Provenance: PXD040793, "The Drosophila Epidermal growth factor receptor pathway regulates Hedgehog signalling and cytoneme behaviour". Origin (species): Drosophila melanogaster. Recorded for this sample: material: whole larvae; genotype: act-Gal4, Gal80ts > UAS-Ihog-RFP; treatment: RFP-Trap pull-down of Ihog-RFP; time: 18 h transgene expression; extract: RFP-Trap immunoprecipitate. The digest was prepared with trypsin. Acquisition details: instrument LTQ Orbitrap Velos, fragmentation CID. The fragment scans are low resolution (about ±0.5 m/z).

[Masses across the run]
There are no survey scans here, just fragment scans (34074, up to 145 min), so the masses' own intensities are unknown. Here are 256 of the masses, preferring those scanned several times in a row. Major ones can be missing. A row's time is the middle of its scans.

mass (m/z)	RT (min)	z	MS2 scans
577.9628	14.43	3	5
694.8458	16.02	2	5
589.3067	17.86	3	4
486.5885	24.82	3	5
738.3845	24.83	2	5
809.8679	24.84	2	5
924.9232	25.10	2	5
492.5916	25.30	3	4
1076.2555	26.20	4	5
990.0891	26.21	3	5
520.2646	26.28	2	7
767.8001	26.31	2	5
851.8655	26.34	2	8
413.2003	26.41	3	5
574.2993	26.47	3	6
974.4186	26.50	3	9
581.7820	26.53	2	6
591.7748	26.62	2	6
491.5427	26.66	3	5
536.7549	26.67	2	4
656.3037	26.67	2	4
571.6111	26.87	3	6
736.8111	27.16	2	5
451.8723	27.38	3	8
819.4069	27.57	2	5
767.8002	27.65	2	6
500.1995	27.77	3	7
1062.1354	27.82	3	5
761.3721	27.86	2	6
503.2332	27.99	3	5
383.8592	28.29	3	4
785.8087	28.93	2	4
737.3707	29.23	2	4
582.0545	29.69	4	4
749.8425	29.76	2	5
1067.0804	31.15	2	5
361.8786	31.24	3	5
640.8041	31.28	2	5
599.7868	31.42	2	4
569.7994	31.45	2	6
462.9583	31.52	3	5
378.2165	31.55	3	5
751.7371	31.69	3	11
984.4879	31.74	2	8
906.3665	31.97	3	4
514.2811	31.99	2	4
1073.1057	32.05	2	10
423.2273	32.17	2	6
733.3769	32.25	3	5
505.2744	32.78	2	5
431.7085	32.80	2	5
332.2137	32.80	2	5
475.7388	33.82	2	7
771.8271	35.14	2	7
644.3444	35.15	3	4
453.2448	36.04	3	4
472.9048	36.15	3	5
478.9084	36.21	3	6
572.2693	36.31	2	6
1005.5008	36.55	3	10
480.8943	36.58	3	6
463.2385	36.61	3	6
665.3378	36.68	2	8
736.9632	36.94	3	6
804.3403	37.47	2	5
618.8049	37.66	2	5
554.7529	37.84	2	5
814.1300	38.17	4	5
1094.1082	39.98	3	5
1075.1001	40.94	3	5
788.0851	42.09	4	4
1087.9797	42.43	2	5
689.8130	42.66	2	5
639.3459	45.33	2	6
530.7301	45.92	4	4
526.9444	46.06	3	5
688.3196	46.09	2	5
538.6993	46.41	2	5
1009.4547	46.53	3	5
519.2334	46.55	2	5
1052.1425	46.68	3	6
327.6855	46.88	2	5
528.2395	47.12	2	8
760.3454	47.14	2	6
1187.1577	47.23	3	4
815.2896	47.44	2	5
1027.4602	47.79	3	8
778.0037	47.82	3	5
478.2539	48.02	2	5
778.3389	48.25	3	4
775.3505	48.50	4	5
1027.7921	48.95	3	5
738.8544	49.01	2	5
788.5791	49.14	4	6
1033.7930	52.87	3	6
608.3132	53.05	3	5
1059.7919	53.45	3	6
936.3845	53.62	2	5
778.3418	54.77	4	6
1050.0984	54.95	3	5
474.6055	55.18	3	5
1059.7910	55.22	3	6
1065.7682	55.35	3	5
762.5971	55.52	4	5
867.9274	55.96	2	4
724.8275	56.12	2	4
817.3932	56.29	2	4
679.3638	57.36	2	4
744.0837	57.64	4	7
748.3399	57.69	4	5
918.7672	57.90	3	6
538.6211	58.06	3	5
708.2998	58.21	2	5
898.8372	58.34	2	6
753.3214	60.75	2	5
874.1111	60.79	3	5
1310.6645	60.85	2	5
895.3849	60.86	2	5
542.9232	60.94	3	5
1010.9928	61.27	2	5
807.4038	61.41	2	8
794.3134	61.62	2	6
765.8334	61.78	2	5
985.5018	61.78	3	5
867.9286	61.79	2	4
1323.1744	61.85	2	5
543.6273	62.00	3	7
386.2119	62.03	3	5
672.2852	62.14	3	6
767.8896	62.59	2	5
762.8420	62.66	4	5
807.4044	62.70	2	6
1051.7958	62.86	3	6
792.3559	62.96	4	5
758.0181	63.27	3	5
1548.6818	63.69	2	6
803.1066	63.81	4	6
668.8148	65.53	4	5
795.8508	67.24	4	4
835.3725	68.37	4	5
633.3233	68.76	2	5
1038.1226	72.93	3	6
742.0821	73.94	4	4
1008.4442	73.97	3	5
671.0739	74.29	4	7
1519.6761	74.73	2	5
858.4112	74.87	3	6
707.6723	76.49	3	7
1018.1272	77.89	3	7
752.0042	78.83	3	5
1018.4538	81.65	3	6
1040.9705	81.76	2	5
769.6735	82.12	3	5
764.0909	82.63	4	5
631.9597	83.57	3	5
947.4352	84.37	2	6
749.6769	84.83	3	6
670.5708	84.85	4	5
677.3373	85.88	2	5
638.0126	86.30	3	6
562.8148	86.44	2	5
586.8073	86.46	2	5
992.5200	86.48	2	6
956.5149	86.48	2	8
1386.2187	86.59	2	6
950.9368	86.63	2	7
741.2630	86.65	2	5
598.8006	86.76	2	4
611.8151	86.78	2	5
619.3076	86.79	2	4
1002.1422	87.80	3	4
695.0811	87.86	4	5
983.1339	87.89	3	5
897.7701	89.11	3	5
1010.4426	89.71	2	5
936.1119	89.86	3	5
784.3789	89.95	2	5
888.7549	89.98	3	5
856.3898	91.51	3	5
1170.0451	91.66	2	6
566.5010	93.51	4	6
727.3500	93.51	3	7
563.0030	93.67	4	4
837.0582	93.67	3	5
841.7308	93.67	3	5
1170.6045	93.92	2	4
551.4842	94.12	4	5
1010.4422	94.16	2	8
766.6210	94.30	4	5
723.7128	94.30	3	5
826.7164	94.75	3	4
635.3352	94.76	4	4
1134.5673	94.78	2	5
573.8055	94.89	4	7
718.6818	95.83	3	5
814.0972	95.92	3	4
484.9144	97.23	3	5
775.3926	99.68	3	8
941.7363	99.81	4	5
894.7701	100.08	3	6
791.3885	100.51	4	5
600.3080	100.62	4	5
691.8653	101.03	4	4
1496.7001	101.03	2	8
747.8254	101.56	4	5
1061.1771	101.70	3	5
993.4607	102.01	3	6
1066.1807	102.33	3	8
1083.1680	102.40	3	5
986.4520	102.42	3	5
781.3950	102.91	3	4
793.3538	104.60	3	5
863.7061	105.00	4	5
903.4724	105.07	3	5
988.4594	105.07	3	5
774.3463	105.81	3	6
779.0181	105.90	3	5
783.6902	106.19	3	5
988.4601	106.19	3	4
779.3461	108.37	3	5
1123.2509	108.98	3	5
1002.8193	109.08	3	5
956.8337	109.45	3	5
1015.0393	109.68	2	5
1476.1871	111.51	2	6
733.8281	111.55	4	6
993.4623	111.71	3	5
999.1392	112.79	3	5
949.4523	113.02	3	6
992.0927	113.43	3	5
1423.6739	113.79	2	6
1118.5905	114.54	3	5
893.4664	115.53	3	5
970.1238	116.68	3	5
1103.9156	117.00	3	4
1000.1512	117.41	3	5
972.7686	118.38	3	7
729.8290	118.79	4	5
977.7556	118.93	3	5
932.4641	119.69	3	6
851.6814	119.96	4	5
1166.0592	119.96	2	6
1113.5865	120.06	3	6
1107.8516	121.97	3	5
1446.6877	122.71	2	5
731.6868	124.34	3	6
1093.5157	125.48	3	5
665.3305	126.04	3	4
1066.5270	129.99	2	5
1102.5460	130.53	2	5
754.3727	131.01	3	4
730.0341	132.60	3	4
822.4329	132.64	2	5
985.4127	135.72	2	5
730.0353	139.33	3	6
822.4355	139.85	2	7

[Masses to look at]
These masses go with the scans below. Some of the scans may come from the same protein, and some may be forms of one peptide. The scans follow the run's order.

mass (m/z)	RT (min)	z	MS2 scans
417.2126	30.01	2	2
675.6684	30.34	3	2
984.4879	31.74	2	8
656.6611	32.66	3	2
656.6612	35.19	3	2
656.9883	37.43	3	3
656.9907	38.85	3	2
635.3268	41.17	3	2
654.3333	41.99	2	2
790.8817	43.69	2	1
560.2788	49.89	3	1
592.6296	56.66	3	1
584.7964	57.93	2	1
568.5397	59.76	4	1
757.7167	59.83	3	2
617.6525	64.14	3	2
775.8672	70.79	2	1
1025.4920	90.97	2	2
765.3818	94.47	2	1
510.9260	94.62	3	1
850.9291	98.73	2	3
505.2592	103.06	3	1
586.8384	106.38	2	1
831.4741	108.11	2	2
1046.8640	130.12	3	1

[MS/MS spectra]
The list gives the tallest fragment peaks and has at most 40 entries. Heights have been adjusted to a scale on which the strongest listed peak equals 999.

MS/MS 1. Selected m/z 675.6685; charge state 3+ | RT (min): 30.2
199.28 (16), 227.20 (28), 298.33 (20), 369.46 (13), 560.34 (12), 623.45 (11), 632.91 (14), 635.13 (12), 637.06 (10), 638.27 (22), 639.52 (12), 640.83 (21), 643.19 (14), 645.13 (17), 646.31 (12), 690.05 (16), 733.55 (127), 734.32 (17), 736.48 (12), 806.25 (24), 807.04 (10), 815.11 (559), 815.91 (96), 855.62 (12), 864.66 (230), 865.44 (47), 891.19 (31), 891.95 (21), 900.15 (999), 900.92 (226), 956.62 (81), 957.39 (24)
Proposed sequence: ILAVYSNNDNK[Carbamidomethyl]ESNTSAK
P(correct): 0.30
Other possibilities: ILAVYSNND[Carbamidomethyl]NKESNTSAK, 0.25; ILAVYSNNDNKE[Carbamidomethyl]SNTSAK, 0.15
Localization is not certain.
Peak labels for the first candidate: y13(2+) = 733.55 | y14(2+) = 815.11 | y15(2+) = 864.66 | y16(2+) = 900.15 | y17(2+) = 956.62 | y17(3+) = 638.27 | b2 = 227.20 | b3 = 298.33 | y16-H2O(2+) = 891.19

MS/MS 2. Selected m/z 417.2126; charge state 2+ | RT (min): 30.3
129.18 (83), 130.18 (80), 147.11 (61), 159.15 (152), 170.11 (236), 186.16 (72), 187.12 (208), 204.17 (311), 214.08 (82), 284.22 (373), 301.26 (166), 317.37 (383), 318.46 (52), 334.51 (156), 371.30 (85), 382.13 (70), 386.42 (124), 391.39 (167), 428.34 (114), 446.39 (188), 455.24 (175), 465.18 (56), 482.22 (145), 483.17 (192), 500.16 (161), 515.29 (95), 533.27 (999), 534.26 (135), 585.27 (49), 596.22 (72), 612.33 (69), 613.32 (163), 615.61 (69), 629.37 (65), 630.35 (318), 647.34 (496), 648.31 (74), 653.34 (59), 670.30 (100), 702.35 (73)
Proposed sequence: WNSELGK
P(correct): 0.99
Other possibilities: none close
Peak labels: y1 = 147.11 | y2 = 204.17 | y3 = 317.37 | y4 = 446.39 | y5 = 533.27 | y6 = 647.34 | b2 = 301.26 | b5 = 630.35 | y1-H2O = 129.18 | y2-H2O = 186.16 | y2-NH3 = 187.12 | y4-H2O = 428.34 | y5-H2O = 515.29 | y6-H2O = 629.37 | b2-NH3 = 284.22 | b3-NH3 = 371.30 | b4-NH3 = 500.16 | b5-H2O = 612.33 | b5-NH3 = 613.32 | b6-NH3 = 670.30 | y5 M+1 = 534.26 | y6 M+1 = 648.31

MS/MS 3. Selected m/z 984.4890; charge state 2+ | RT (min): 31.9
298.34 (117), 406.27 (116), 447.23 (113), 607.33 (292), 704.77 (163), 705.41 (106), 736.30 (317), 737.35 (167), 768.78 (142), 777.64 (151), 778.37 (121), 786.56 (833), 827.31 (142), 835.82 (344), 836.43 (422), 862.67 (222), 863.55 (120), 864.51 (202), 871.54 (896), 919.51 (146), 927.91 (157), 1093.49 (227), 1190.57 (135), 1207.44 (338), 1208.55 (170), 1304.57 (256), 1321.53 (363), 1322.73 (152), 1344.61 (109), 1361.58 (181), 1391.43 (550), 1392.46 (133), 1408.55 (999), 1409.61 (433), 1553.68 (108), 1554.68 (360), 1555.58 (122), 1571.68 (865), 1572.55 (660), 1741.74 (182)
Proposed sequence: ILAVYSNNDNKESNTSAK
P(correct): 0.99
Other possibilities: none close
Peak labels: y4 = 406.27 | y6 = 607.33 | y7 = 736.30 | y8 = 864.51 | y10 = 1093.49 | y11 = 1207.44 | y12 = 1321.53 | y13 = 1408.55 | y13(2+) = 704.77 | y14 = 1571.68 | y14(2+) = 786.56 | y15(2+) = 835.82 | y16 = 1741.74 | y16(2+) = 871.54 | y17(2+) = 927.91 | b3 = 298.34 | b12 = 1361.58 | y11-NH3 = 1190.57 | y12-NH3 = 1304.57 | y14-H2O = 1553.68 | b12-NH3 = 1344.61 | y7 M+1 = 737.35 | y11 M+1 = 1208.55 | y12 M+1 = 1322.73 | y13 M+1 = 1409.61 | y14 M+1 = 1572.55

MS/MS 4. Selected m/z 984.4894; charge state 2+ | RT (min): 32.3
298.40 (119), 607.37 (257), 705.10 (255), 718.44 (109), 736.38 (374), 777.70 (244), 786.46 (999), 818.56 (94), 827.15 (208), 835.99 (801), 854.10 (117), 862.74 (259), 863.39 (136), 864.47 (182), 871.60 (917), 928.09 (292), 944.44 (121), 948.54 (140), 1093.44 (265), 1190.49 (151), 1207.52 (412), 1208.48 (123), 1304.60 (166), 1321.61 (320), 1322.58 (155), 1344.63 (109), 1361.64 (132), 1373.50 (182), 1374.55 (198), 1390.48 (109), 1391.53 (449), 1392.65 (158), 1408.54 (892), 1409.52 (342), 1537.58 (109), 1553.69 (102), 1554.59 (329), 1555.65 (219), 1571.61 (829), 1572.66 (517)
The same precursor as scan 3 and at about the same time. Shared peaks include that scan's y12, y13, y13(2+), y14, y14(2+), y15(2+), y16(2+) and y17(2+).
Proposed sequence: ILAVYSNNDNKESNTSAK
P(correct): 0.99
Other possibilities: none close
Peak labels: y6 = 607.37 | y7 = 736.38 | y8 = 864.47 | y10 = 1093.44 | y11 = 1207.52 | y12 = 1321.61 | y13 = 1408.54 | y13(2+) = 705.10 | y14 = 1571.61 | y14(2+) = 786.46 | y15(2+) = 835.99 | y16(2+) = 871.60 | y17(2+) = 928.09 | b3 = 298.40 | b12 = 1361.64 | y7-H2O = 718.44 | y11-NH3 = 1190.49 | y12-NH3 = 1304.60 | y13-H2O = 1390.48 | y14-H2O = 1553.69 | y15-H2O(2+) = 827.15 | b12-NH3 = 1344.63 | y11 M+1 = 1208.48 | y12 M+1 = 1322.58 | y13 M+1 = 1409.52 | y14 M+1 = 1572.66

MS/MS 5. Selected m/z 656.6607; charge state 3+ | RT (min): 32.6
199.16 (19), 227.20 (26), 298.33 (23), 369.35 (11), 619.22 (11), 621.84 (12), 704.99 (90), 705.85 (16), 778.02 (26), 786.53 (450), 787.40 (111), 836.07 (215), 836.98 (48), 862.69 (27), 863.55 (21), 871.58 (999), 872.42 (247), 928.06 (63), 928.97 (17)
The same neutral mass as scan 3, at another charge. Shared peaks include scan 3's b3, y13(2+), y14(2+), y15(2+), y16(2+) and y17(2+).
Proposed sequence: ILAVYSNNDNKESNTSAK
P(correct): 0.90
Other possibilities: none close
Peak labels: y13(2+) = 704.99 | y14(2+) = 786.53 | y15(2+) = 836.07 | y16(2+) = 871.58 | y17(2+) = 928.06 | b2 = 227.20 | b3 = 298.33

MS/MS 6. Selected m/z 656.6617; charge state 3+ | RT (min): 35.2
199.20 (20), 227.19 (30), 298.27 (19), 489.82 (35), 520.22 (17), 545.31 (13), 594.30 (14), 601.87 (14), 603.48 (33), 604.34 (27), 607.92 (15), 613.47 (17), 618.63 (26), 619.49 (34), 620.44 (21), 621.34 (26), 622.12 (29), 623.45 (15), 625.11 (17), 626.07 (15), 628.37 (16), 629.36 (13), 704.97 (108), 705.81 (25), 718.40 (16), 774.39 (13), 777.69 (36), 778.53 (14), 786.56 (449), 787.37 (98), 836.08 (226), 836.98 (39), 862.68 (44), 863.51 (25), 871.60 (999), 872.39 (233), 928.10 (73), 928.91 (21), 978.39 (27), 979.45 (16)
The same neutral mass as scan 3, in a different charge state, but 3 min later. The peaks in common include that scan's y13(2+), y14(2+), y15(2+), y16(2+) and y17(2+).
Proposed sequence: ILAVYSNNDNKESNTSAK
P(correct): 0.90
Other possibilities: none close
Peak labels: y9 = 978.39 | y9(2+) = 489.82 | y13(2+) = 704.97 | y14(2+) = 786.56 | y15(2+) = 836.08 | y16(2+) = 871.60 | y17(2+) = 928.10 | b2 = 227.19 | y9 M+1 = 979.45

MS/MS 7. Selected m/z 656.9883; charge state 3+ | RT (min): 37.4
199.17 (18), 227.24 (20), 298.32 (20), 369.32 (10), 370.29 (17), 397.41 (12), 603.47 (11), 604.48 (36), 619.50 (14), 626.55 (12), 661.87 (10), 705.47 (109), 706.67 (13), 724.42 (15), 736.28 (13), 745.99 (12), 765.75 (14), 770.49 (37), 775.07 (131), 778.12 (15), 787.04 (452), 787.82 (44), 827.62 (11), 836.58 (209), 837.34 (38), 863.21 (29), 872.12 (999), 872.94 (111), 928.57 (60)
Proposed sequence: ILAVYSN[Deamidated]NDNKESNTSAK
P(correct): 0.35
Other possibilities: ILAVYSNN[Deamidated]DNKESNTSAK, 0.20; ILAVYSNNDN[Deamidated]KESNTSAK, 0.20; ILAVYSNNDNKESN[Deamidated]TSAK, 0.05
Localization is not certain.
Peak labels for the first candidate: y11(2+) = 604.48 | y13(2+) = 705.47 | y14(2+) = 787.04 | y15(2+) = 836.58 | y16(2+) = 872.12 | y17(2+) = 928.57 | y16-H2O(2+) = 863.21

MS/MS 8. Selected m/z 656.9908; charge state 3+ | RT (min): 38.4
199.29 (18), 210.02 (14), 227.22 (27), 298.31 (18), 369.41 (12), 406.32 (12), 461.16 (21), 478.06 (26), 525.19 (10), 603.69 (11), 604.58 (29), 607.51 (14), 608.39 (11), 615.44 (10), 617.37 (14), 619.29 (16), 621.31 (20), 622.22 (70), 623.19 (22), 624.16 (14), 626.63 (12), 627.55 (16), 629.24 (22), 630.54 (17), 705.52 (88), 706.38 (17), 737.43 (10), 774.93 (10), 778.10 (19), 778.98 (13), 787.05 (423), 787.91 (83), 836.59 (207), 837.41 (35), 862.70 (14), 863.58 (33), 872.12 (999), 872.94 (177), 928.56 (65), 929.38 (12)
Proposed sequence: ILAVYSNNDNKESN[Deamidated]TSAK
P(correct): 0.50
Other possibilities: ILAVYSNN[Deamidated]DNKESNTSAK, 0.15; ILAVYSN[Deamidated]NDNKESNTSAK, 0.15; ILAVYSNNDN[Deamidated]KESNTSAK, 0.15
Localization is not certain.
Peak labels for the first candidate: y11(2+) = 604.58 | y13(2+) = 705.52 | y14(2+) = 787.05 | y15(2+) = 836.59 | y16(2+) = 872.12 | y17(2+) = 928.56 | b2 = 227.22 | b6-H2O = 629.24

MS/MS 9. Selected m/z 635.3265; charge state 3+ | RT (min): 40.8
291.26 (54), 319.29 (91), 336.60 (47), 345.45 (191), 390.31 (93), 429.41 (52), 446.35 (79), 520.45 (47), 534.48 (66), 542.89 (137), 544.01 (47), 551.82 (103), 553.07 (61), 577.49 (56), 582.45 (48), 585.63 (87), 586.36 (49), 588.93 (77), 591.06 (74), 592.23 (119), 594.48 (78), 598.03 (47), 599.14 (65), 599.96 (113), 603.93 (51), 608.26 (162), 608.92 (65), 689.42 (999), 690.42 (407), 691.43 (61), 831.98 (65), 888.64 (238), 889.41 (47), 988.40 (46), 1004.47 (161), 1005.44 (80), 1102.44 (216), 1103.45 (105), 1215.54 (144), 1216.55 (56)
Proposed sequence: KNWQTTNDNIPYGKPK
P(correct): 0.90
Other possibilities: none close
Peak labels: y5 = 592.23 | y6 = 689.42 | y6(2+) = 345.45 | y15(2+) = 888.64 | b8 = 988.40 | b9 = 1102.44 | b9(2+) = 551.82 | b10 = 1215.54 | b10(2+) = 608.26 | b9-H2O(2+) = 542.89 | y6 M+1 = 690.42 | b9 M+1 = 1103.45 | b10 M+1 = 1216.55

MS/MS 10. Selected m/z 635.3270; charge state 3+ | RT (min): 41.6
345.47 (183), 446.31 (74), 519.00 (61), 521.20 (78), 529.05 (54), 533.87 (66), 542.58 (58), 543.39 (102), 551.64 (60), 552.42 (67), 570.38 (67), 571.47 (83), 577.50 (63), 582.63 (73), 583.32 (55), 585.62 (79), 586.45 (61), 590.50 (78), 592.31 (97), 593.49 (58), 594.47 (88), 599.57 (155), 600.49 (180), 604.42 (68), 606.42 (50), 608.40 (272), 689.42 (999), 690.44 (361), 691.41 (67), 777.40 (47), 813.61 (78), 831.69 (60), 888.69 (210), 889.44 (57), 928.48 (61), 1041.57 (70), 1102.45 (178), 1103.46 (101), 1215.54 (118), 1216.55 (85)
Same precursor as scan 9. Shared peaks include scan 9's b9, b9(2+), b10, b10(2+), y5, y6, y6(2+) and y15(2+).
Proposed sequence: KNWQTTNDNIPYGKPK
P(correct): 0.90
Other possibilities: none close
Peak labels: y5 = 592.31 | y6 = 689.42 | y6(2+) = 345.47 | y14(2+) = 831.69 | y15(2+) = 888.69 | b9 = 1102.45 | b9(2+) = 551.64 | b10 = 1215.54 | b10(2+) = 608.40 | y6 M+1 = 690.44 | b9 M+1 = 1103.46 | b10 M+1 = 1216.55

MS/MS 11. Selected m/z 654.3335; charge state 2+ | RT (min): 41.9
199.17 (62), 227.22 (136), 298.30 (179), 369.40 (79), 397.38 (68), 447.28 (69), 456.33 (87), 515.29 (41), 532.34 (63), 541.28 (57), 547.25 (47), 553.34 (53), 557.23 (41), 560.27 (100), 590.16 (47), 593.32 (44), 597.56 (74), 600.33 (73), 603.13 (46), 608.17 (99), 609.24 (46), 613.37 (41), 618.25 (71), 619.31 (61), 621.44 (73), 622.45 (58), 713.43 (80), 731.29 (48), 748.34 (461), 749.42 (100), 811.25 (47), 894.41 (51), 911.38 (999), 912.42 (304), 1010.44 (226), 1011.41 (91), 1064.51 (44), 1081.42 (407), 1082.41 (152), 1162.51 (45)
Against scan 5, this peptide measures about 660.31 Da lighter. Shared peaks include scan 5's b2 and b3. Moved by the same mass, divided by the ion's charge: that scan's y14(2+) to 456.33 (y7(2+) here), y16(2+) to 541.28 (y9(2+) here).
Proposed sequence: ILAVYSNND[Carbamidomethyl]NK
P(correct): 0.70
Other possibilities: none close
Peak labels: y4 = 547.25 | y6 = 748.34 | y7 = 911.38 | y7(2+) = 456.33 | y8 = 1010.44 | y9 = 1081.42 | y9(2+) = 541.28 | b2 = 227.22 | b3 = 298.30 | b4 = 397.38 | b5 = 560.27 | y6-NH3 = 731.29 | y7-NH3 = 894.41 | y9-NH3 = 1064.51 | a2 = 199.17 | a4 = 369.40 | y6 M+1 = 749.42 | y7 M+1 = 912.42 | y8 M+1 = 1011.41 | y9 M+1 = 1082.41

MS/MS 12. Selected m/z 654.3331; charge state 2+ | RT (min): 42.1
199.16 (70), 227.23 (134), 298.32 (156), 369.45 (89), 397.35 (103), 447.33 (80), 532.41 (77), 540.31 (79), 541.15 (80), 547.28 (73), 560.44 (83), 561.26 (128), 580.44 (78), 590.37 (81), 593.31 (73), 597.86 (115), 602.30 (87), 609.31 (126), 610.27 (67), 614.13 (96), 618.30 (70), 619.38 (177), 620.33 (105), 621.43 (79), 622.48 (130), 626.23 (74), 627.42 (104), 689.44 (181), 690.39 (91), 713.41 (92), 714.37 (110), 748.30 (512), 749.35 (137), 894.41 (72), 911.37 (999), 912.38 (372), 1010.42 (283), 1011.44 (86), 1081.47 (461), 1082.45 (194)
Against scan 5, this peptide measures about 660.31 Da lighter. The peaks in common include scan 5's b2 and b3. Moved by the same mass, divided by the ion's charge: that scan's y16(2+) to 541.15 (y9(2+) here), y17(2+) to 597.86 (y10(2+) here).
Proposed sequence: ILAVYSNND[Carbamidomethyl]NK
P(correct): 0.70
Other possibilities: none close
Peak labels: y4 = 547.28 | y6 = 748.30 | y7 = 911.37 | y8 = 1010.42 | y9 = 1081.47 | y9(2+) = 541.15 | y10(2+) = 597.86 | b2 = 227.23 | b3 = 298.32 | b4 = 397.35 | b5 = 560.44 | y7-NH3 = 894.41 | y7-H2O(2+) = 447.33 | a2 = 199.16 | a6 = 619.38 | y6 M+1 = 749.35 | y7 M+1 = 912.38 | y8 M+1 = 1011.44 | y9 M+1 = 1082.45

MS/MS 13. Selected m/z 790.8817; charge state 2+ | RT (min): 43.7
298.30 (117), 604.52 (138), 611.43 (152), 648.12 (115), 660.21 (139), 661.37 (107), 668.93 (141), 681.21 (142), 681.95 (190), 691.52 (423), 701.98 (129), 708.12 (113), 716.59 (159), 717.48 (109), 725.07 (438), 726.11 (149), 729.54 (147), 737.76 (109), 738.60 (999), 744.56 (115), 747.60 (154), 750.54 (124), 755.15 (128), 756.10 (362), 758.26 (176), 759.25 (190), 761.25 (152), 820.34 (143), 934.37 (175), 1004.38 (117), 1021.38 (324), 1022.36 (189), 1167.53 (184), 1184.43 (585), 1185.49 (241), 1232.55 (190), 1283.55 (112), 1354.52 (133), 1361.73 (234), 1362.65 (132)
Against scan 3, the neutral mass is about 387.21 Da lighter. The peaks in common include scan 3's b3 and b12. Shifted by that mass: scan 3's y11 to 820.34 (y7 here), y12 to 934.37 (y8 here), y13 to 1021.38 (y9 here), y14 to 1184.43 (y10 here), y16 to 1354.52 (y12 here).
Proposed sequence: ILAVYSNNDNKESN
P(correct): 0.99
Other possibilities: none close
Peak labels: y7 = 820.34 | y8 = 934.37 | y9 = 1021.38 | y10 = 1184.43 | y11 = 1283.55 | y12 = 1354.52 | b3 = 298.30 | b7 = 761.25 | b11 = 1232.55 | b12 = 1361.73 | b13(2+) = 725.07 | y9-NH3 = 1004.38 | y12-H2O(2+) = 668.93 | y9 M+1 = 1022.36 | y10 M+1 = 1185.49 | b12 M+1 = 1362.65

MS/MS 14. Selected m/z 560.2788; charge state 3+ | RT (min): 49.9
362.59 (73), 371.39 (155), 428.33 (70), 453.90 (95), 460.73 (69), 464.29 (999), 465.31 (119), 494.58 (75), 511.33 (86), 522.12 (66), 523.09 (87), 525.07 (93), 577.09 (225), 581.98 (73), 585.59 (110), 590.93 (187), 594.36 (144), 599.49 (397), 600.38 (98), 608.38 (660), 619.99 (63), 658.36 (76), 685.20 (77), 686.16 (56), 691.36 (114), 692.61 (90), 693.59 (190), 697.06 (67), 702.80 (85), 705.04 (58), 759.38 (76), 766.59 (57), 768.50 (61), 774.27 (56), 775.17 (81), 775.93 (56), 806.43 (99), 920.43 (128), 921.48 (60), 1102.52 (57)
Relative to scan 9, the neutral mass is about 225.14 Da lighter. Shared peaks include scan 9's b9 and b10(2+). Moved by the same mass: that scan's y6 to 464.29 (y4 here).
Proposed sequence: KNWQTTNDNIPYGK
P(correct): 0.99
Other possibilities: none close
Peak labels: y4 = 464.29 | y6 = 691.36 | y7 = 806.43 | y8 = 920.43 | y8(2+) = 460.73 | y9(2+) = 511.33 | b5 = 658.36 | b6 = 759.38 | b8(2+) = 494.58 | b9 = 1102.52 | b10(2+) = 608.38 | b7-H2O(2+) = 428.33 | b10-H2O(2+) = 599.49 | y4 M+1 = 465.31 | y8 M+1 = 921.48

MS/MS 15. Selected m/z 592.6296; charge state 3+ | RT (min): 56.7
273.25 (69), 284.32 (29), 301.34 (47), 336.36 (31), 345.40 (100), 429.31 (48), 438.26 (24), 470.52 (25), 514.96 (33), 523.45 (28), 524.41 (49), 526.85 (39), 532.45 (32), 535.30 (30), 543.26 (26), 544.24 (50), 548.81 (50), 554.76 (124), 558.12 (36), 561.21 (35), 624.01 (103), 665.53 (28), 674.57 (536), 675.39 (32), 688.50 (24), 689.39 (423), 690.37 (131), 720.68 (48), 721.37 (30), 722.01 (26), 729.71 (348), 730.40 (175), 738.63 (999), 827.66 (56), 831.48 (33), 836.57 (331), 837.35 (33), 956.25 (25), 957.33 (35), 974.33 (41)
Relative to scan 9, the neutral mass is about 128.09 Da lighter. The peaks in common include scan 9's y6 and y6(2+). Moved by the same mass, divided by the ion's charge: scan 9's b9 to 974.33 (b8 here), b10(2+) to 544.24 (b9(2+) here).
Proposed sequence: NWQTTNDNIPYGKPK
P(correct): 0.90
Other possibilities: none close
Peak labels: y6 = 689.39 | y6(2+) = 345.40 | y11(2+) = 624.01 | y13(2+) = 738.63 | y14(2+) = 831.48 | y14(3+) = 554.76 | b2 = 301.34 | b8 = 974.33 | b9(2+) = 544.24 | a2 = 273.25 | y12(2+) or b11(2+) = 674.57 | y6 M+1 = 690.37

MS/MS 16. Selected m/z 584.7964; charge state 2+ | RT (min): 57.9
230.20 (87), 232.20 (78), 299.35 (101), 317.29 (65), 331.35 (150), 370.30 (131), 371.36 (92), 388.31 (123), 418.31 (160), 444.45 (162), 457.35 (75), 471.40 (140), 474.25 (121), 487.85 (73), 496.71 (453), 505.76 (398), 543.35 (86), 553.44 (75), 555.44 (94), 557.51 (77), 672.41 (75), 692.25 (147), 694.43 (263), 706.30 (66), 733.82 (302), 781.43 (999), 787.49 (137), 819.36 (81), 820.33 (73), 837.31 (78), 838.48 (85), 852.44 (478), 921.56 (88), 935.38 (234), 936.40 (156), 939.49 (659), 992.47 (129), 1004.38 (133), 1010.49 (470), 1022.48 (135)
Proposed sequence: SAASASEFSALK
P(correct): 0.99
Other possibilities: none close
Peak labels: y3 = 331.35 | y4 = 418.31 | y6 = 694.43 | y7 = 781.43 | y8 = 852.44 | y9 = 939.49 | y10 = 1010.49 | y10(2+) = 505.76 | b3 = 230.20 | b4 = 317.29 | b5 = 388.31 | b9 = 838.48 | b11 = 1022.48 | y9-H2O = 921.56 | y10-H2O = 992.47 | b5-H2O = 370.30 | b6-H2O = 457.35

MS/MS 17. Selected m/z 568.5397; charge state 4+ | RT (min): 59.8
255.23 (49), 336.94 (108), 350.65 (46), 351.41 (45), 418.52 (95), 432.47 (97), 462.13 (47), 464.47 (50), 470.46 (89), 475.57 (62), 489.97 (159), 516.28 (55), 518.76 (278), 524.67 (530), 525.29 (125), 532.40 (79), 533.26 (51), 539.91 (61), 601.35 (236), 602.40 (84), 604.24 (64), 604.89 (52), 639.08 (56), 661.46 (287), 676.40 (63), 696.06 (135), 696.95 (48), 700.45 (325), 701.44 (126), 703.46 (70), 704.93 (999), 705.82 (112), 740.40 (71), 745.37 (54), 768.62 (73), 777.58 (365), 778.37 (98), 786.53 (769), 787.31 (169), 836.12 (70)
Compared with scan 4, this peptide measures about 303.17 Da heavier. The peaks in common include that scan's y13(2+), y14(2+) and y15(2+). Shifted by that mass: that scan's b3 to 601.35 (b5 here).
Proposed sequence: FRILAVYSNNDNKESNTSAK
P(correct): 0.90
Other possibilities: none close
Peak labels: y9(2+) = 489.97 | y11(2+) = 604.24 | y12(2+) = 661.46 | y13(2+) = 704.93 | y13(3+) = 470.46 | y14(2+) = 786.53 | y14(3+) = 524.67 | y15(2+) = 836.12 | b5 = 601.35 | b6 = 700.45 | b7(2+) = 432.47 | b13(2+) = 768.62 | y14-H2O(2+) = 777.58 | b5 M+1 = 602.40 | b6 M+1 = 701.44

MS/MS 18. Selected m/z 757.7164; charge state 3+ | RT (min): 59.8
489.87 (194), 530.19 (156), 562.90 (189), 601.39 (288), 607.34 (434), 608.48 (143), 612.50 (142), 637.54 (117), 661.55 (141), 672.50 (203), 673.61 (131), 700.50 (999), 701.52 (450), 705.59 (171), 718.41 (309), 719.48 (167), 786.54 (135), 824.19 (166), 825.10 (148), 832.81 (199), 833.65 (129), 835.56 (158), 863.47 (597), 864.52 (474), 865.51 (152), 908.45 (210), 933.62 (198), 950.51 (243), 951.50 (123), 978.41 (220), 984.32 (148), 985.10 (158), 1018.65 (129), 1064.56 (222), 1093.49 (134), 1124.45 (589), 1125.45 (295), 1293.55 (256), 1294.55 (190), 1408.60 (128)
The same neutral mass as scan 17, in a different charge state and at about the same time. Shared peaks include that scan's b5, b6, y9(2+), y12(2+) and y14(2+).
Proposed sequence: FRILAVYSNNDNKESNTSAK
P(correct): 0.99
Other possibilities: none close
Peak labels: y6 = 607.34 | y9 = 978.41 | y9(2+) = 489.87 | y10 = 1093.49 | y12(2+) = 661.55 | y13 = 1408.60 | y14(2+) = 786.54 | b4 = 530.19 | b5 = 601.39 | b6 = 700.50 | b7 = 863.47 | b8 = 950.51 | b9 = 1064.56 | b11 = 1293.55 | b14(2+) = 832.81 | b16(2+) = 933.62 | y7-H2O = 718.41 | b18-H2O(2+) = 1018.65 | a6 = 672.50 | a7 or y15(2+) = 835.56 | b17(2+) or y18(2+) = 984.32 | y6 M+1 = 608.48 | b6 M+1 = 701.52 | y7-H2O M+1 = 719.48 | b8 M+1 = 951.50 | b11 M+1 = 1294.55

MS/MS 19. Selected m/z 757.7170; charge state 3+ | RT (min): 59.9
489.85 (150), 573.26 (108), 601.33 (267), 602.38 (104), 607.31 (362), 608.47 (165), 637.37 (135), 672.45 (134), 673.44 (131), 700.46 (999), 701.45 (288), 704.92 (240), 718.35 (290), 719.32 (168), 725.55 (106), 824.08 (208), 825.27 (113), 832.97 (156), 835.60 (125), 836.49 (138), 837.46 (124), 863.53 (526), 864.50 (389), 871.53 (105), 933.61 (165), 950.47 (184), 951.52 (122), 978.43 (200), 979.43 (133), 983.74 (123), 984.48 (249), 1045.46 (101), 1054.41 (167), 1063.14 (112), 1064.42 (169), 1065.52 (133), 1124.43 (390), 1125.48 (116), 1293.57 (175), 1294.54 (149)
Same neutral mass as scan 17, at another charge and at about the same time. The peaks in common include scan 17's b5, b6, y9(2+) and y13(2+).
Proposed sequence: FRILAVYSNNDNKESNTSAK
P(correct): 0.99
Other possibilities: none close
Peak labels: y6 = 607.31 | y9 = 978.43 | y9(2+) = 489.85 | y13(2+) = 704.92 | y16(2+) = 871.53 | b5 = 601.33 | b6 = 700.46 | b7 = 863.53 | b8 = 950.47 | b9 = 1064.42 | b11 = 1293.57 | b14(2+) = 832.97 | b16(2+) = 933.61 | b19(2+) = 1063.14 | b14-H2O(2+) = 824.08 | a6 = 672.45 | y18(2+) or b17(2+) = 984.48 | b5 M+1 = 602.38 | y6 M+1 = 608.47 | b6 M+1 = 701.45 | b8 M+1 = 951.52 | y9 M+1 = 979.43 | b9 M+1 = 1065.52 | b11 M+1 = 1294.54

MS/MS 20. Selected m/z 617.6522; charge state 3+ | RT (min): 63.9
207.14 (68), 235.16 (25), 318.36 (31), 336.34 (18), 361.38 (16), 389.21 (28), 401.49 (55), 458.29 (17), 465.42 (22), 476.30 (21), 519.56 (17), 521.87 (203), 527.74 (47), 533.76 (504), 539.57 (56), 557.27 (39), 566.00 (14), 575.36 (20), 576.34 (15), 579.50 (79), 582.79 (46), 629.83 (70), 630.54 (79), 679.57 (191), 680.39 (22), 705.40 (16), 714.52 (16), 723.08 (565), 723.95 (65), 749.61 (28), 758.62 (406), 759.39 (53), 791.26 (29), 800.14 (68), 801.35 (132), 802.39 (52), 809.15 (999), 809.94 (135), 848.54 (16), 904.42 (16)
Proposed sequence: SFTASVTDLKPQHTYR
P(correct): 0.99
Other possibilities: none close
Peak labels: y6 = 801.35 | y7(2+) = 465.42 | y8(2+) = 521.87 | y9(2+) = 579.50 | y11(2+) = 679.57 | y12(2+) = 723.08 | y13(2+) = 758.62 | y14(2+) = 809.15 | b2 = 235.16 | y14-H2O(3+) = 533.76 | b4-H2O = 389.21 | b6-H2O = 575.36 | b8-H2O = 791.26 | a2 = 207.14 | y6 M+1 = 802.39

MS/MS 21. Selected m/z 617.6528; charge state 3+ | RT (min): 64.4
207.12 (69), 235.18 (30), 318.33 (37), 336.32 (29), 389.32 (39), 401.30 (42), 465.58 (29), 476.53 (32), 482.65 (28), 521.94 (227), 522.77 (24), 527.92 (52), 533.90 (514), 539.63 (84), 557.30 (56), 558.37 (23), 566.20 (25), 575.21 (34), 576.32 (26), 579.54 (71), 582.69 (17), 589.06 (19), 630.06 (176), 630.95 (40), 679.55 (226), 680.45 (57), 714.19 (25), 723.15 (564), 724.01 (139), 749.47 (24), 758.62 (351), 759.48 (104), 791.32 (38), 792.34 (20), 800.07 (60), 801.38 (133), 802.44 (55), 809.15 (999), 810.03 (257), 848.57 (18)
The same precursor as scan 20. The peaks in common include that scan's b2, y6, y8(2+), y9(2+), y11(2+), y12(2+), y13(2+) and y14(2+).
Proposed sequence: SFTASVTDLKPQHTYR
P(correct): 0.99
Other possibilities: none close
Peak labels: y6 = 801.38 | y6(2+) = 401.30 | y8(2+) = 521.94 | y9(2+) = 579.54 | y10(2+) = 630.06 | y11(2+) = 679.55 | y12(2+) = 723.15 | y13(2+) = 758.62 | y14(2+) = 809.15 | y14(3+) = 539.63 | b2 = 235.18 | b3 = 336.32 | b6-H2O = 575.21 | b8-H2O = 791.32 | a2 = 207.12 | b8-H2O M+1 = 792.34 | y6 M+1 = 802.44

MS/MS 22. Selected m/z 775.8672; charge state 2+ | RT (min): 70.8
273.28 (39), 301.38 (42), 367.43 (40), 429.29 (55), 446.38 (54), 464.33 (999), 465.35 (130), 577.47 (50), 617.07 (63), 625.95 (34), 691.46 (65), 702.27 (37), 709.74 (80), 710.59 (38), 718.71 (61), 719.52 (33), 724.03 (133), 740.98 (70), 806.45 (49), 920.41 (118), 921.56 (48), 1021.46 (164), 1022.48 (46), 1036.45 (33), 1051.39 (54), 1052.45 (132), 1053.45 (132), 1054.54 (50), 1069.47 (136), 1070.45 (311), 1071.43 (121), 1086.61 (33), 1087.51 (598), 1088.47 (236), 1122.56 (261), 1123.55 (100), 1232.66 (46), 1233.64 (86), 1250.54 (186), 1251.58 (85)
Compared with scan 14, the neutral mass is about 128.09 Da lighter. Recurring here: that scan's y4, y6, y7 and y8.
Proposed sequence: NWQTTNDNIPYGK
P(correct): 0.99
Other possibilities: none close
Peak labels: y3 = 367.43 | y4 = 464.33 | y5 = 577.47 | y6 = 691.46 | y7 = 806.45 | y8 = 920.41 | y9 = 1021.46 | y10 = 1122.56 | y11 = 1250.54 | y11(2+) = 625.95 | b2 = 301.38 | b3 = 429.29 | b9 = 1087.51 | y4-H2O = 446.38 | y11-H2O = 1232.66 | y11-NH3 = 1233.64 | b9-H2O = 1069.47 | b9-NH3 = 1070.45 | a2 = 273.28 | y4 M+1 = 465.35 | y8 M+1 = 921.56 | y9 M+1 = 1022.48 | b9-NH3 M+1 = 1071.43 | b9 M+1 = 1088.47 | y10 M+1 = 1123.55 | y11 M+1 = 1251.58

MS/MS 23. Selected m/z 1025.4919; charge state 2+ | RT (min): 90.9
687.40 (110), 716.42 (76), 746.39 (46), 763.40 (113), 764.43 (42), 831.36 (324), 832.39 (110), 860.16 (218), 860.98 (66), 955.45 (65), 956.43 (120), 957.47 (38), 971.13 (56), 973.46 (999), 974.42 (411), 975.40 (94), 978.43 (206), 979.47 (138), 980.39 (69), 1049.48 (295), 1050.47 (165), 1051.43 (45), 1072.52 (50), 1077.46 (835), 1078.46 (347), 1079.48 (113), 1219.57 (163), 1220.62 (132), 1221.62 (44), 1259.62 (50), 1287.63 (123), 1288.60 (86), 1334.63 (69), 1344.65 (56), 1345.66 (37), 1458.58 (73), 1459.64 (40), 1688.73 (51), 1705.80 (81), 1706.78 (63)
Proposed sequence: MAELRDDFVPLGNC[Carbamidomethyl]SPTK
P(correct): 0.99
Other possibilities: none close
Peak labels: y7 = 763.40 | y9 = 973.46 | y10 = 1072.52 | y11 = 1219.57 | y12 = 1334.63 | y15(2+) = 860.16 | b6 = 716.42 | b7 = 831.36 | b8 = 978.43 | b9 = 1077.46 | b11 = 1287.63 | b12 = 1344.65 | b13 = 1458.58 | b15 = 1705.80 | y7-NH3 = 746.39 | y9-H2O = 955.45 | y9-NH3 = 956.43 | b15-NH3 = 1688.73 | a9 = 1049.48 | a11 = 1259.62 | y7 M+1 = 764.43 | b7 M+1 = 832.39 | y9-NH3 M+1 = 957.47 | y9 M+1 = 974.42 | b8 M+1 = 979.47 | b9 M+1 = 1078.46 | y11 M+1 = 1220.62 | b11 M+1 = 1288.60 | b12 M+1 = 1345.66 | b13 M+1 = 1459.64 | b15 M+1 = 1706.78

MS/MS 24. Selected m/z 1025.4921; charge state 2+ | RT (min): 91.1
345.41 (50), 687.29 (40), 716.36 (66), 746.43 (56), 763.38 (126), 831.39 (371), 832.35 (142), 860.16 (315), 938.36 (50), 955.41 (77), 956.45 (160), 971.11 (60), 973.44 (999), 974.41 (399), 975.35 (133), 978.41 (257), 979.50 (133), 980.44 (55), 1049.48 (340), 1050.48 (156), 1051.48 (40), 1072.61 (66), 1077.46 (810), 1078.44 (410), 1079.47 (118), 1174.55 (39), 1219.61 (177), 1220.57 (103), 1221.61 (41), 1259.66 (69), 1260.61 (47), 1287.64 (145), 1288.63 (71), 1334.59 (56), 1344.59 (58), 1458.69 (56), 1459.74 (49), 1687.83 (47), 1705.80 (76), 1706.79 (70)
Same precursor as scan 23 and at about the same time. Shared peaks include scan 23's b13, b15, y7, y9, y10, y11, y12 and y15(2+).
Proposed sequence: MAELRDDFVPLGNC[Carbamidomethyl]SPTK
P(correct): 0.99
Other possibilities: none close
Peak labels: y3 = 345.41 | y7 = 763.38 | y9 = 973.44 | y10 = 1072.61 | y11 = 1219.61 | y12 = 1334.59 | y15(2+) = 860.16 | b6 = 716.36 | b7 = 831.39 | b8 = 978.41 | b9 = 1077.46 | b10 = 1174.55 | b11 = 1287.64 | b12 = 1344.59 | b13 = 1458.69 | b15 = 1705.80 | y7-NH3 = 746.43 | y9-H2O = 955.41 | y9-NH3 = 956.45 | b15-H2O = 1687.83 | a9 = 1049.48 | a11 = 1259.66 | b7 M+1 = 832.35 | y9 M+1 = 974.41 | b8 M+1 = 979.50 | b9 M+1 = 1078.44 | y11 M+1 = 1220.57 | b11 M+1 = 1288.63 | b13 M+1 = 1459.74 | b15 M+1 = 1706.79

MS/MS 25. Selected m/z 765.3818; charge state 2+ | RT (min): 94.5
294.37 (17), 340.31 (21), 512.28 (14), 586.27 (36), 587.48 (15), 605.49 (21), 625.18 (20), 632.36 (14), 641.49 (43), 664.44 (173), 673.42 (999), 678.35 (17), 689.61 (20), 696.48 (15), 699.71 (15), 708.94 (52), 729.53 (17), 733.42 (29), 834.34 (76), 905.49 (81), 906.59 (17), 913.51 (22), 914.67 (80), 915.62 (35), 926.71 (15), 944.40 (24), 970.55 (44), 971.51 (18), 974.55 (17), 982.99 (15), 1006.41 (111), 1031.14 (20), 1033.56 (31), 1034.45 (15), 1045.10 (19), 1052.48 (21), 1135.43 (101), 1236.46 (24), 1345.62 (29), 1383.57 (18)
Proposed sequence: IAPLETATM[Oxidation]YEFK
P(correct): 0.99
Other possibilities: none close
Peak labels: y4 = 586.27 | y5 = 733.42 | y6 = 834.34 | y7 = 905.49 | y8 = 1006.41 | y9 = 1135.43 | y11 = 1345.62 | y11(2+) = 673.42 | y12(2+) = 708.94 | b9 = 944.40 | b11 = 1236.46 | b12 = 1383.57 | y11-H2O(2+) = 664.44 | b7-H2O = 678.35 | y7 M+1 = 906.59

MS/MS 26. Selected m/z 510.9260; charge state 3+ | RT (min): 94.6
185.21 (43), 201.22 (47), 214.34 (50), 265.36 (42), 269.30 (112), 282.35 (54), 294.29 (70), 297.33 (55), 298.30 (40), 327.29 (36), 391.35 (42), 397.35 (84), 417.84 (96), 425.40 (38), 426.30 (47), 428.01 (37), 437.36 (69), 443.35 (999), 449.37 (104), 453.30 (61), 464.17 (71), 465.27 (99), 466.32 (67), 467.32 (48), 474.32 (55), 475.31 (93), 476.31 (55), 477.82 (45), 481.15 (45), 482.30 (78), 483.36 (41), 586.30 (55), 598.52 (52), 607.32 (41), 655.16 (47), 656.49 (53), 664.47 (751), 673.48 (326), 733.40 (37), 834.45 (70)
Proposed sequence: IAPLETATM[Oxidation]YEFK isolated at M+1
P(correct): 0.99
Other possibilities: none close
Peak labels: y2 = 294.29 | y4 = 586.30 | y5 = 733.40 | y6 = 834.45 | y6(2+) = 417.84 | y7(2+) = 453.30 | y11(2+) = 673.48 | b2 = 185.21 | b3 = 282.35 | y11-H2O(2+) = 664.47

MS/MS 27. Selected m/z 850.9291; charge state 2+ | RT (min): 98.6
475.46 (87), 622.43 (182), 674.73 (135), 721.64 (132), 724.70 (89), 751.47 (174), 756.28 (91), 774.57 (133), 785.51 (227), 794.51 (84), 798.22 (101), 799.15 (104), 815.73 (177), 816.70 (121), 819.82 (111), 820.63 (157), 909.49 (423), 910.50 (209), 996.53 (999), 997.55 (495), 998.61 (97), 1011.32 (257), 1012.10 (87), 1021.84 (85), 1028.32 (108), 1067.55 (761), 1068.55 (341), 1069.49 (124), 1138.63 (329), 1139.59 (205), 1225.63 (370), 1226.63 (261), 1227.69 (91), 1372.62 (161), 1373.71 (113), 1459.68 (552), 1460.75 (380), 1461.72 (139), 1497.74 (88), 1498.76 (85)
Proposed sequence: unidentified

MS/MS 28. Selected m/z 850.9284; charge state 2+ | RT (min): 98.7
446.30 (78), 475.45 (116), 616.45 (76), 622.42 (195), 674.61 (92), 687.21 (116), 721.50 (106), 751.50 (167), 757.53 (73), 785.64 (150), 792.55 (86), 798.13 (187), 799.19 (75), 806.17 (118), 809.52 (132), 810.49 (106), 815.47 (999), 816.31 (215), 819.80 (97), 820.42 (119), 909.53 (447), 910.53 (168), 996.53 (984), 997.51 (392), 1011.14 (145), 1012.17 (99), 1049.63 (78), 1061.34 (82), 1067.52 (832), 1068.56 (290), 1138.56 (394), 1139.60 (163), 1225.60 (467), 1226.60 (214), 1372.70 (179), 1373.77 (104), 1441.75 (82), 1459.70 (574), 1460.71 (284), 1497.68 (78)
Proposed sequence: no peptide assigned

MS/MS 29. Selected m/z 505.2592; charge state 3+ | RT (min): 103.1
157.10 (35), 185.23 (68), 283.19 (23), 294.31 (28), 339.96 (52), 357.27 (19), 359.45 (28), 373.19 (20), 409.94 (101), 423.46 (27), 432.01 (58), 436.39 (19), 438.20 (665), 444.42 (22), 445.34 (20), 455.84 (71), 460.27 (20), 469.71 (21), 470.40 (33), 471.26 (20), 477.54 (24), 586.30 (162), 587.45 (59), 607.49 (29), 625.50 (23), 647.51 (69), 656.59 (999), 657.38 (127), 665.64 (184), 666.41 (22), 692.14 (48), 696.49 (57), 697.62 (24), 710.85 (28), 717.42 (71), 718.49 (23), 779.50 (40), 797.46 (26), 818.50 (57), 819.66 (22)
Compared with scan 25, this peptide measures about 15.99 Da lighter. Shared peaks include that scan's y4. Shifted by that mass, divided by the ion's charge: scan 25's y5 to 717.42, y6 to 818.50, y11(2+) to 665.64.
Proposed sequence: IAPLETATMYEFK
P(correct): 0.99
Other possibilities: none close
Peak labels: y2 = 294.31 | y3 = 423.46 | y4 = 586.30 | y5 = 717.42 | y6 = 818.50 | y6(2+) = 409.94 | y11(2+) = 665.64 | b2 = 185.23 | b6 = 625.50 | b7 = 696.49 | b8 = 797.46 | y11-H2O(2+) = 656.59 | b8-H2O = 779.50 | b9-H2O(2+) = 455.84 | y4 M+1 = 587.45 | b7 M+1 = 697.62 | y5 M+1 = 718.49 | y6 M+1 = 819.66

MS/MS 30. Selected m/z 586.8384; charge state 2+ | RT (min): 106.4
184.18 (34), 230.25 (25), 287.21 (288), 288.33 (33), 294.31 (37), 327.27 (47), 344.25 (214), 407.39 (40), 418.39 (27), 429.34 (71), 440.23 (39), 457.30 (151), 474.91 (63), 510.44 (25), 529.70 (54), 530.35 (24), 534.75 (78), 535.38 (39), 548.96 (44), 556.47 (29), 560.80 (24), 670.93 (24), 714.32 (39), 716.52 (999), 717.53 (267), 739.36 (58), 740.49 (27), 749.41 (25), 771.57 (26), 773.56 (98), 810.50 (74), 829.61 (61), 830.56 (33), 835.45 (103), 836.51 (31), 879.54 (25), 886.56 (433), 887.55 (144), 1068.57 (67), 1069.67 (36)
Proposed sequence: ND[Carbamidomethyl]GLPIVIFK
P(correct): 0.90
Other possibilities: none close
Peak labels: y2 = 294.31 | y3 = 407.39 | y6 = 716.52 | y7 = 829.61 | y8 = 886.56 | b2 = 287.21 | b3 = 344.25 | b4 = 457.30 | b8 = 879.54 | b3-NH3 = 327.27 | b4-NH3 = 440.23 | b7-NH3 = 749.41 | a4 = 429.34 | y6 M+1 = 717.53 | y7 M+1 = 830.56 | y8 M+1 = 887.55

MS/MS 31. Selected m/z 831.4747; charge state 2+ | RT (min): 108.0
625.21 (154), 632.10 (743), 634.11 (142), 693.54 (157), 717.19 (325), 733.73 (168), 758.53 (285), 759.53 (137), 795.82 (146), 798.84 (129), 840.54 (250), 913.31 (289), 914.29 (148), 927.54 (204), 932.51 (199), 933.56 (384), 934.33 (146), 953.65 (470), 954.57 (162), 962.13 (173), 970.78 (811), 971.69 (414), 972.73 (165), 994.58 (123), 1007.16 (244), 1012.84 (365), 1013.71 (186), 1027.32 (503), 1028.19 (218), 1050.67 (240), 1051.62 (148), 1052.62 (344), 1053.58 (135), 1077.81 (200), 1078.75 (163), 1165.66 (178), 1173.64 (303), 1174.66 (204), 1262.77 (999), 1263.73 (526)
Proposed sequence: NDGLPIVIFKVQYR
P(correct): 0.99
Other possibilities: none close
Peak labels: y5 = 693.54 | y6 = 840.54 | y7 = 953.65 | y8 = 1052.62 | y9 = 1165.66 | y10 = 1262.77 | y10(2+) = 632.10 | y12(2+) = 717.19 | y7 M+1 = 954.57 | y8 M+1 = 1053.58 | y10 M+1 = 1263.73

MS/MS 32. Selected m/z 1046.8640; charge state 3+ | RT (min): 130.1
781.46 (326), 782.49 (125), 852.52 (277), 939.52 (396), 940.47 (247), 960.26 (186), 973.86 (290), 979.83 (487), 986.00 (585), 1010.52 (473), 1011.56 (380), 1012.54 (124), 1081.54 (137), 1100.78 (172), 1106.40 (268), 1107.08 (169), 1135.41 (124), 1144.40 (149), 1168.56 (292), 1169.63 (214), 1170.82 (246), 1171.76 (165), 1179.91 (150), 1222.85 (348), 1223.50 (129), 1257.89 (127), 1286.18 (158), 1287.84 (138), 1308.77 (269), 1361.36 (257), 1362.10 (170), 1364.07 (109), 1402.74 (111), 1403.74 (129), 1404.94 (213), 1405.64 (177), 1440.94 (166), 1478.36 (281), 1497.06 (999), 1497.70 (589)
Against scan 16, the neutral mass is about 1969.99 Da heavier. Shared peaks include scan 16's y7, y8, y9 and y10.
Proposed sequence: IAPLETATMYEFKLQSFSAASASEFSALK
P(correct): 0.99
Other possibilities: none close
Peak labels: y7 = 781.46 | y8 = 852.52 | y9 = 939.52 | y10 = 1010.52 | y11 = 1081.54 | y12 = 1168.56 | y14 = 1402.74 | y18(2+) = 960.26 | y20(2+) = 1106.40 | y23(2+) = 1257.89 | b17(2+) = 986.00 | b20(2+) = 1100.78 | b21(2+) = 1144.40 | b22(2+) = 1179.91 | b24(2+) = 1287.84 | b25(2+) = 1361.36 | b26(2+) = 1404.94 | b28(2+) = 1497.06 | y7 M+1 = 782.49 | y9 M+1 = 940.47 | y10 M+1 = 1011.56 | y12 M+1 = 1169.63

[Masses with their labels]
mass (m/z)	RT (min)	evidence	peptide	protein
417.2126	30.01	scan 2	WNSELGK	ihog
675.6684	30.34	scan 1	ILAVYSNNDNK[Carbamidomethyl]ESNTSAK (only a guess)	ihog, if the peptide is right
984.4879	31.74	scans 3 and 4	ILAVYSNNDNKESNTSAK	ihog
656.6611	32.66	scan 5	ILAVYSNNDNKESNTSAK	ihog
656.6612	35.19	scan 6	ILAVYSNNDNKESNTSAK	ihog
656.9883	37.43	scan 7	ILAVYSN[Deamidated]NDNKESNTSAK (site uncertain)	ihog
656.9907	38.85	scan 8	ILAVYSNNDNKESN[Deamidated]TSAK (site uncertain)	ihog
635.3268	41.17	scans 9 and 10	KNWQTTNDNIPYGKPK	ihog
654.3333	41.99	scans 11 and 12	ILAVYSNND[Carbamidomethyl]NK (uncertain)	ihog, if the peptide is right
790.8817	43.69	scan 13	ILAVYSNNDNKESN	ihog
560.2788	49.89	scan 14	KNWQTTNDNIPYGK	ihog
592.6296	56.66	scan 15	NWQTTNDNIPYGKPK	ihog
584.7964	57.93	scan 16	SAASASEFSALK	ihog
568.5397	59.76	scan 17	FRILAVYSNNDNKESNTSAK	ihog
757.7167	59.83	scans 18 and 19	FRILAVYSNNDNKESNTSAK	ihog
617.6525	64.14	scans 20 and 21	SFTASVTDLKPQHTYR	ihog
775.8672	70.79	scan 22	NWQTTNDNIPYGK	ihog
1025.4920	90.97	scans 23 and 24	MAELRDDFVPLGNC[Carbamidomethyl]SPTK	ihog
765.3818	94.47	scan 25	IAPLETATM[Oxidation]YEFK	ihog
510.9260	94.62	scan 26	IAPLETATM[Oxidation]YEFK isolated at M+1	ihog
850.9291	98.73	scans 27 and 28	no label	-
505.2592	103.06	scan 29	IAPLETATMYEFK	ihog
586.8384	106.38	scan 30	ND[Carbamidomethyl]GLPIVIFK	ihog
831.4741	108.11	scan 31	NDGLPIVIFKVQYR	ihog
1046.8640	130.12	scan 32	IAPLETATMYEFKLQSFSAASASEFSALK	ihog

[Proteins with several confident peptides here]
- Scans 2, 3, 4, 5, 6, 7, 8, 9, 10, 13, 14, 15, 16, 17, 18, 19, 20, 21, 22, 23, 24, 25, 26, 29, 30, 31 and 32: 15 peptides of Interference hedgehog (ihog, Q9VM64). These scans cover residues 490-503, 509-567, 641-669 and 747-764 of its 886 residues. Scans 1, 11 and 12 may belong here too.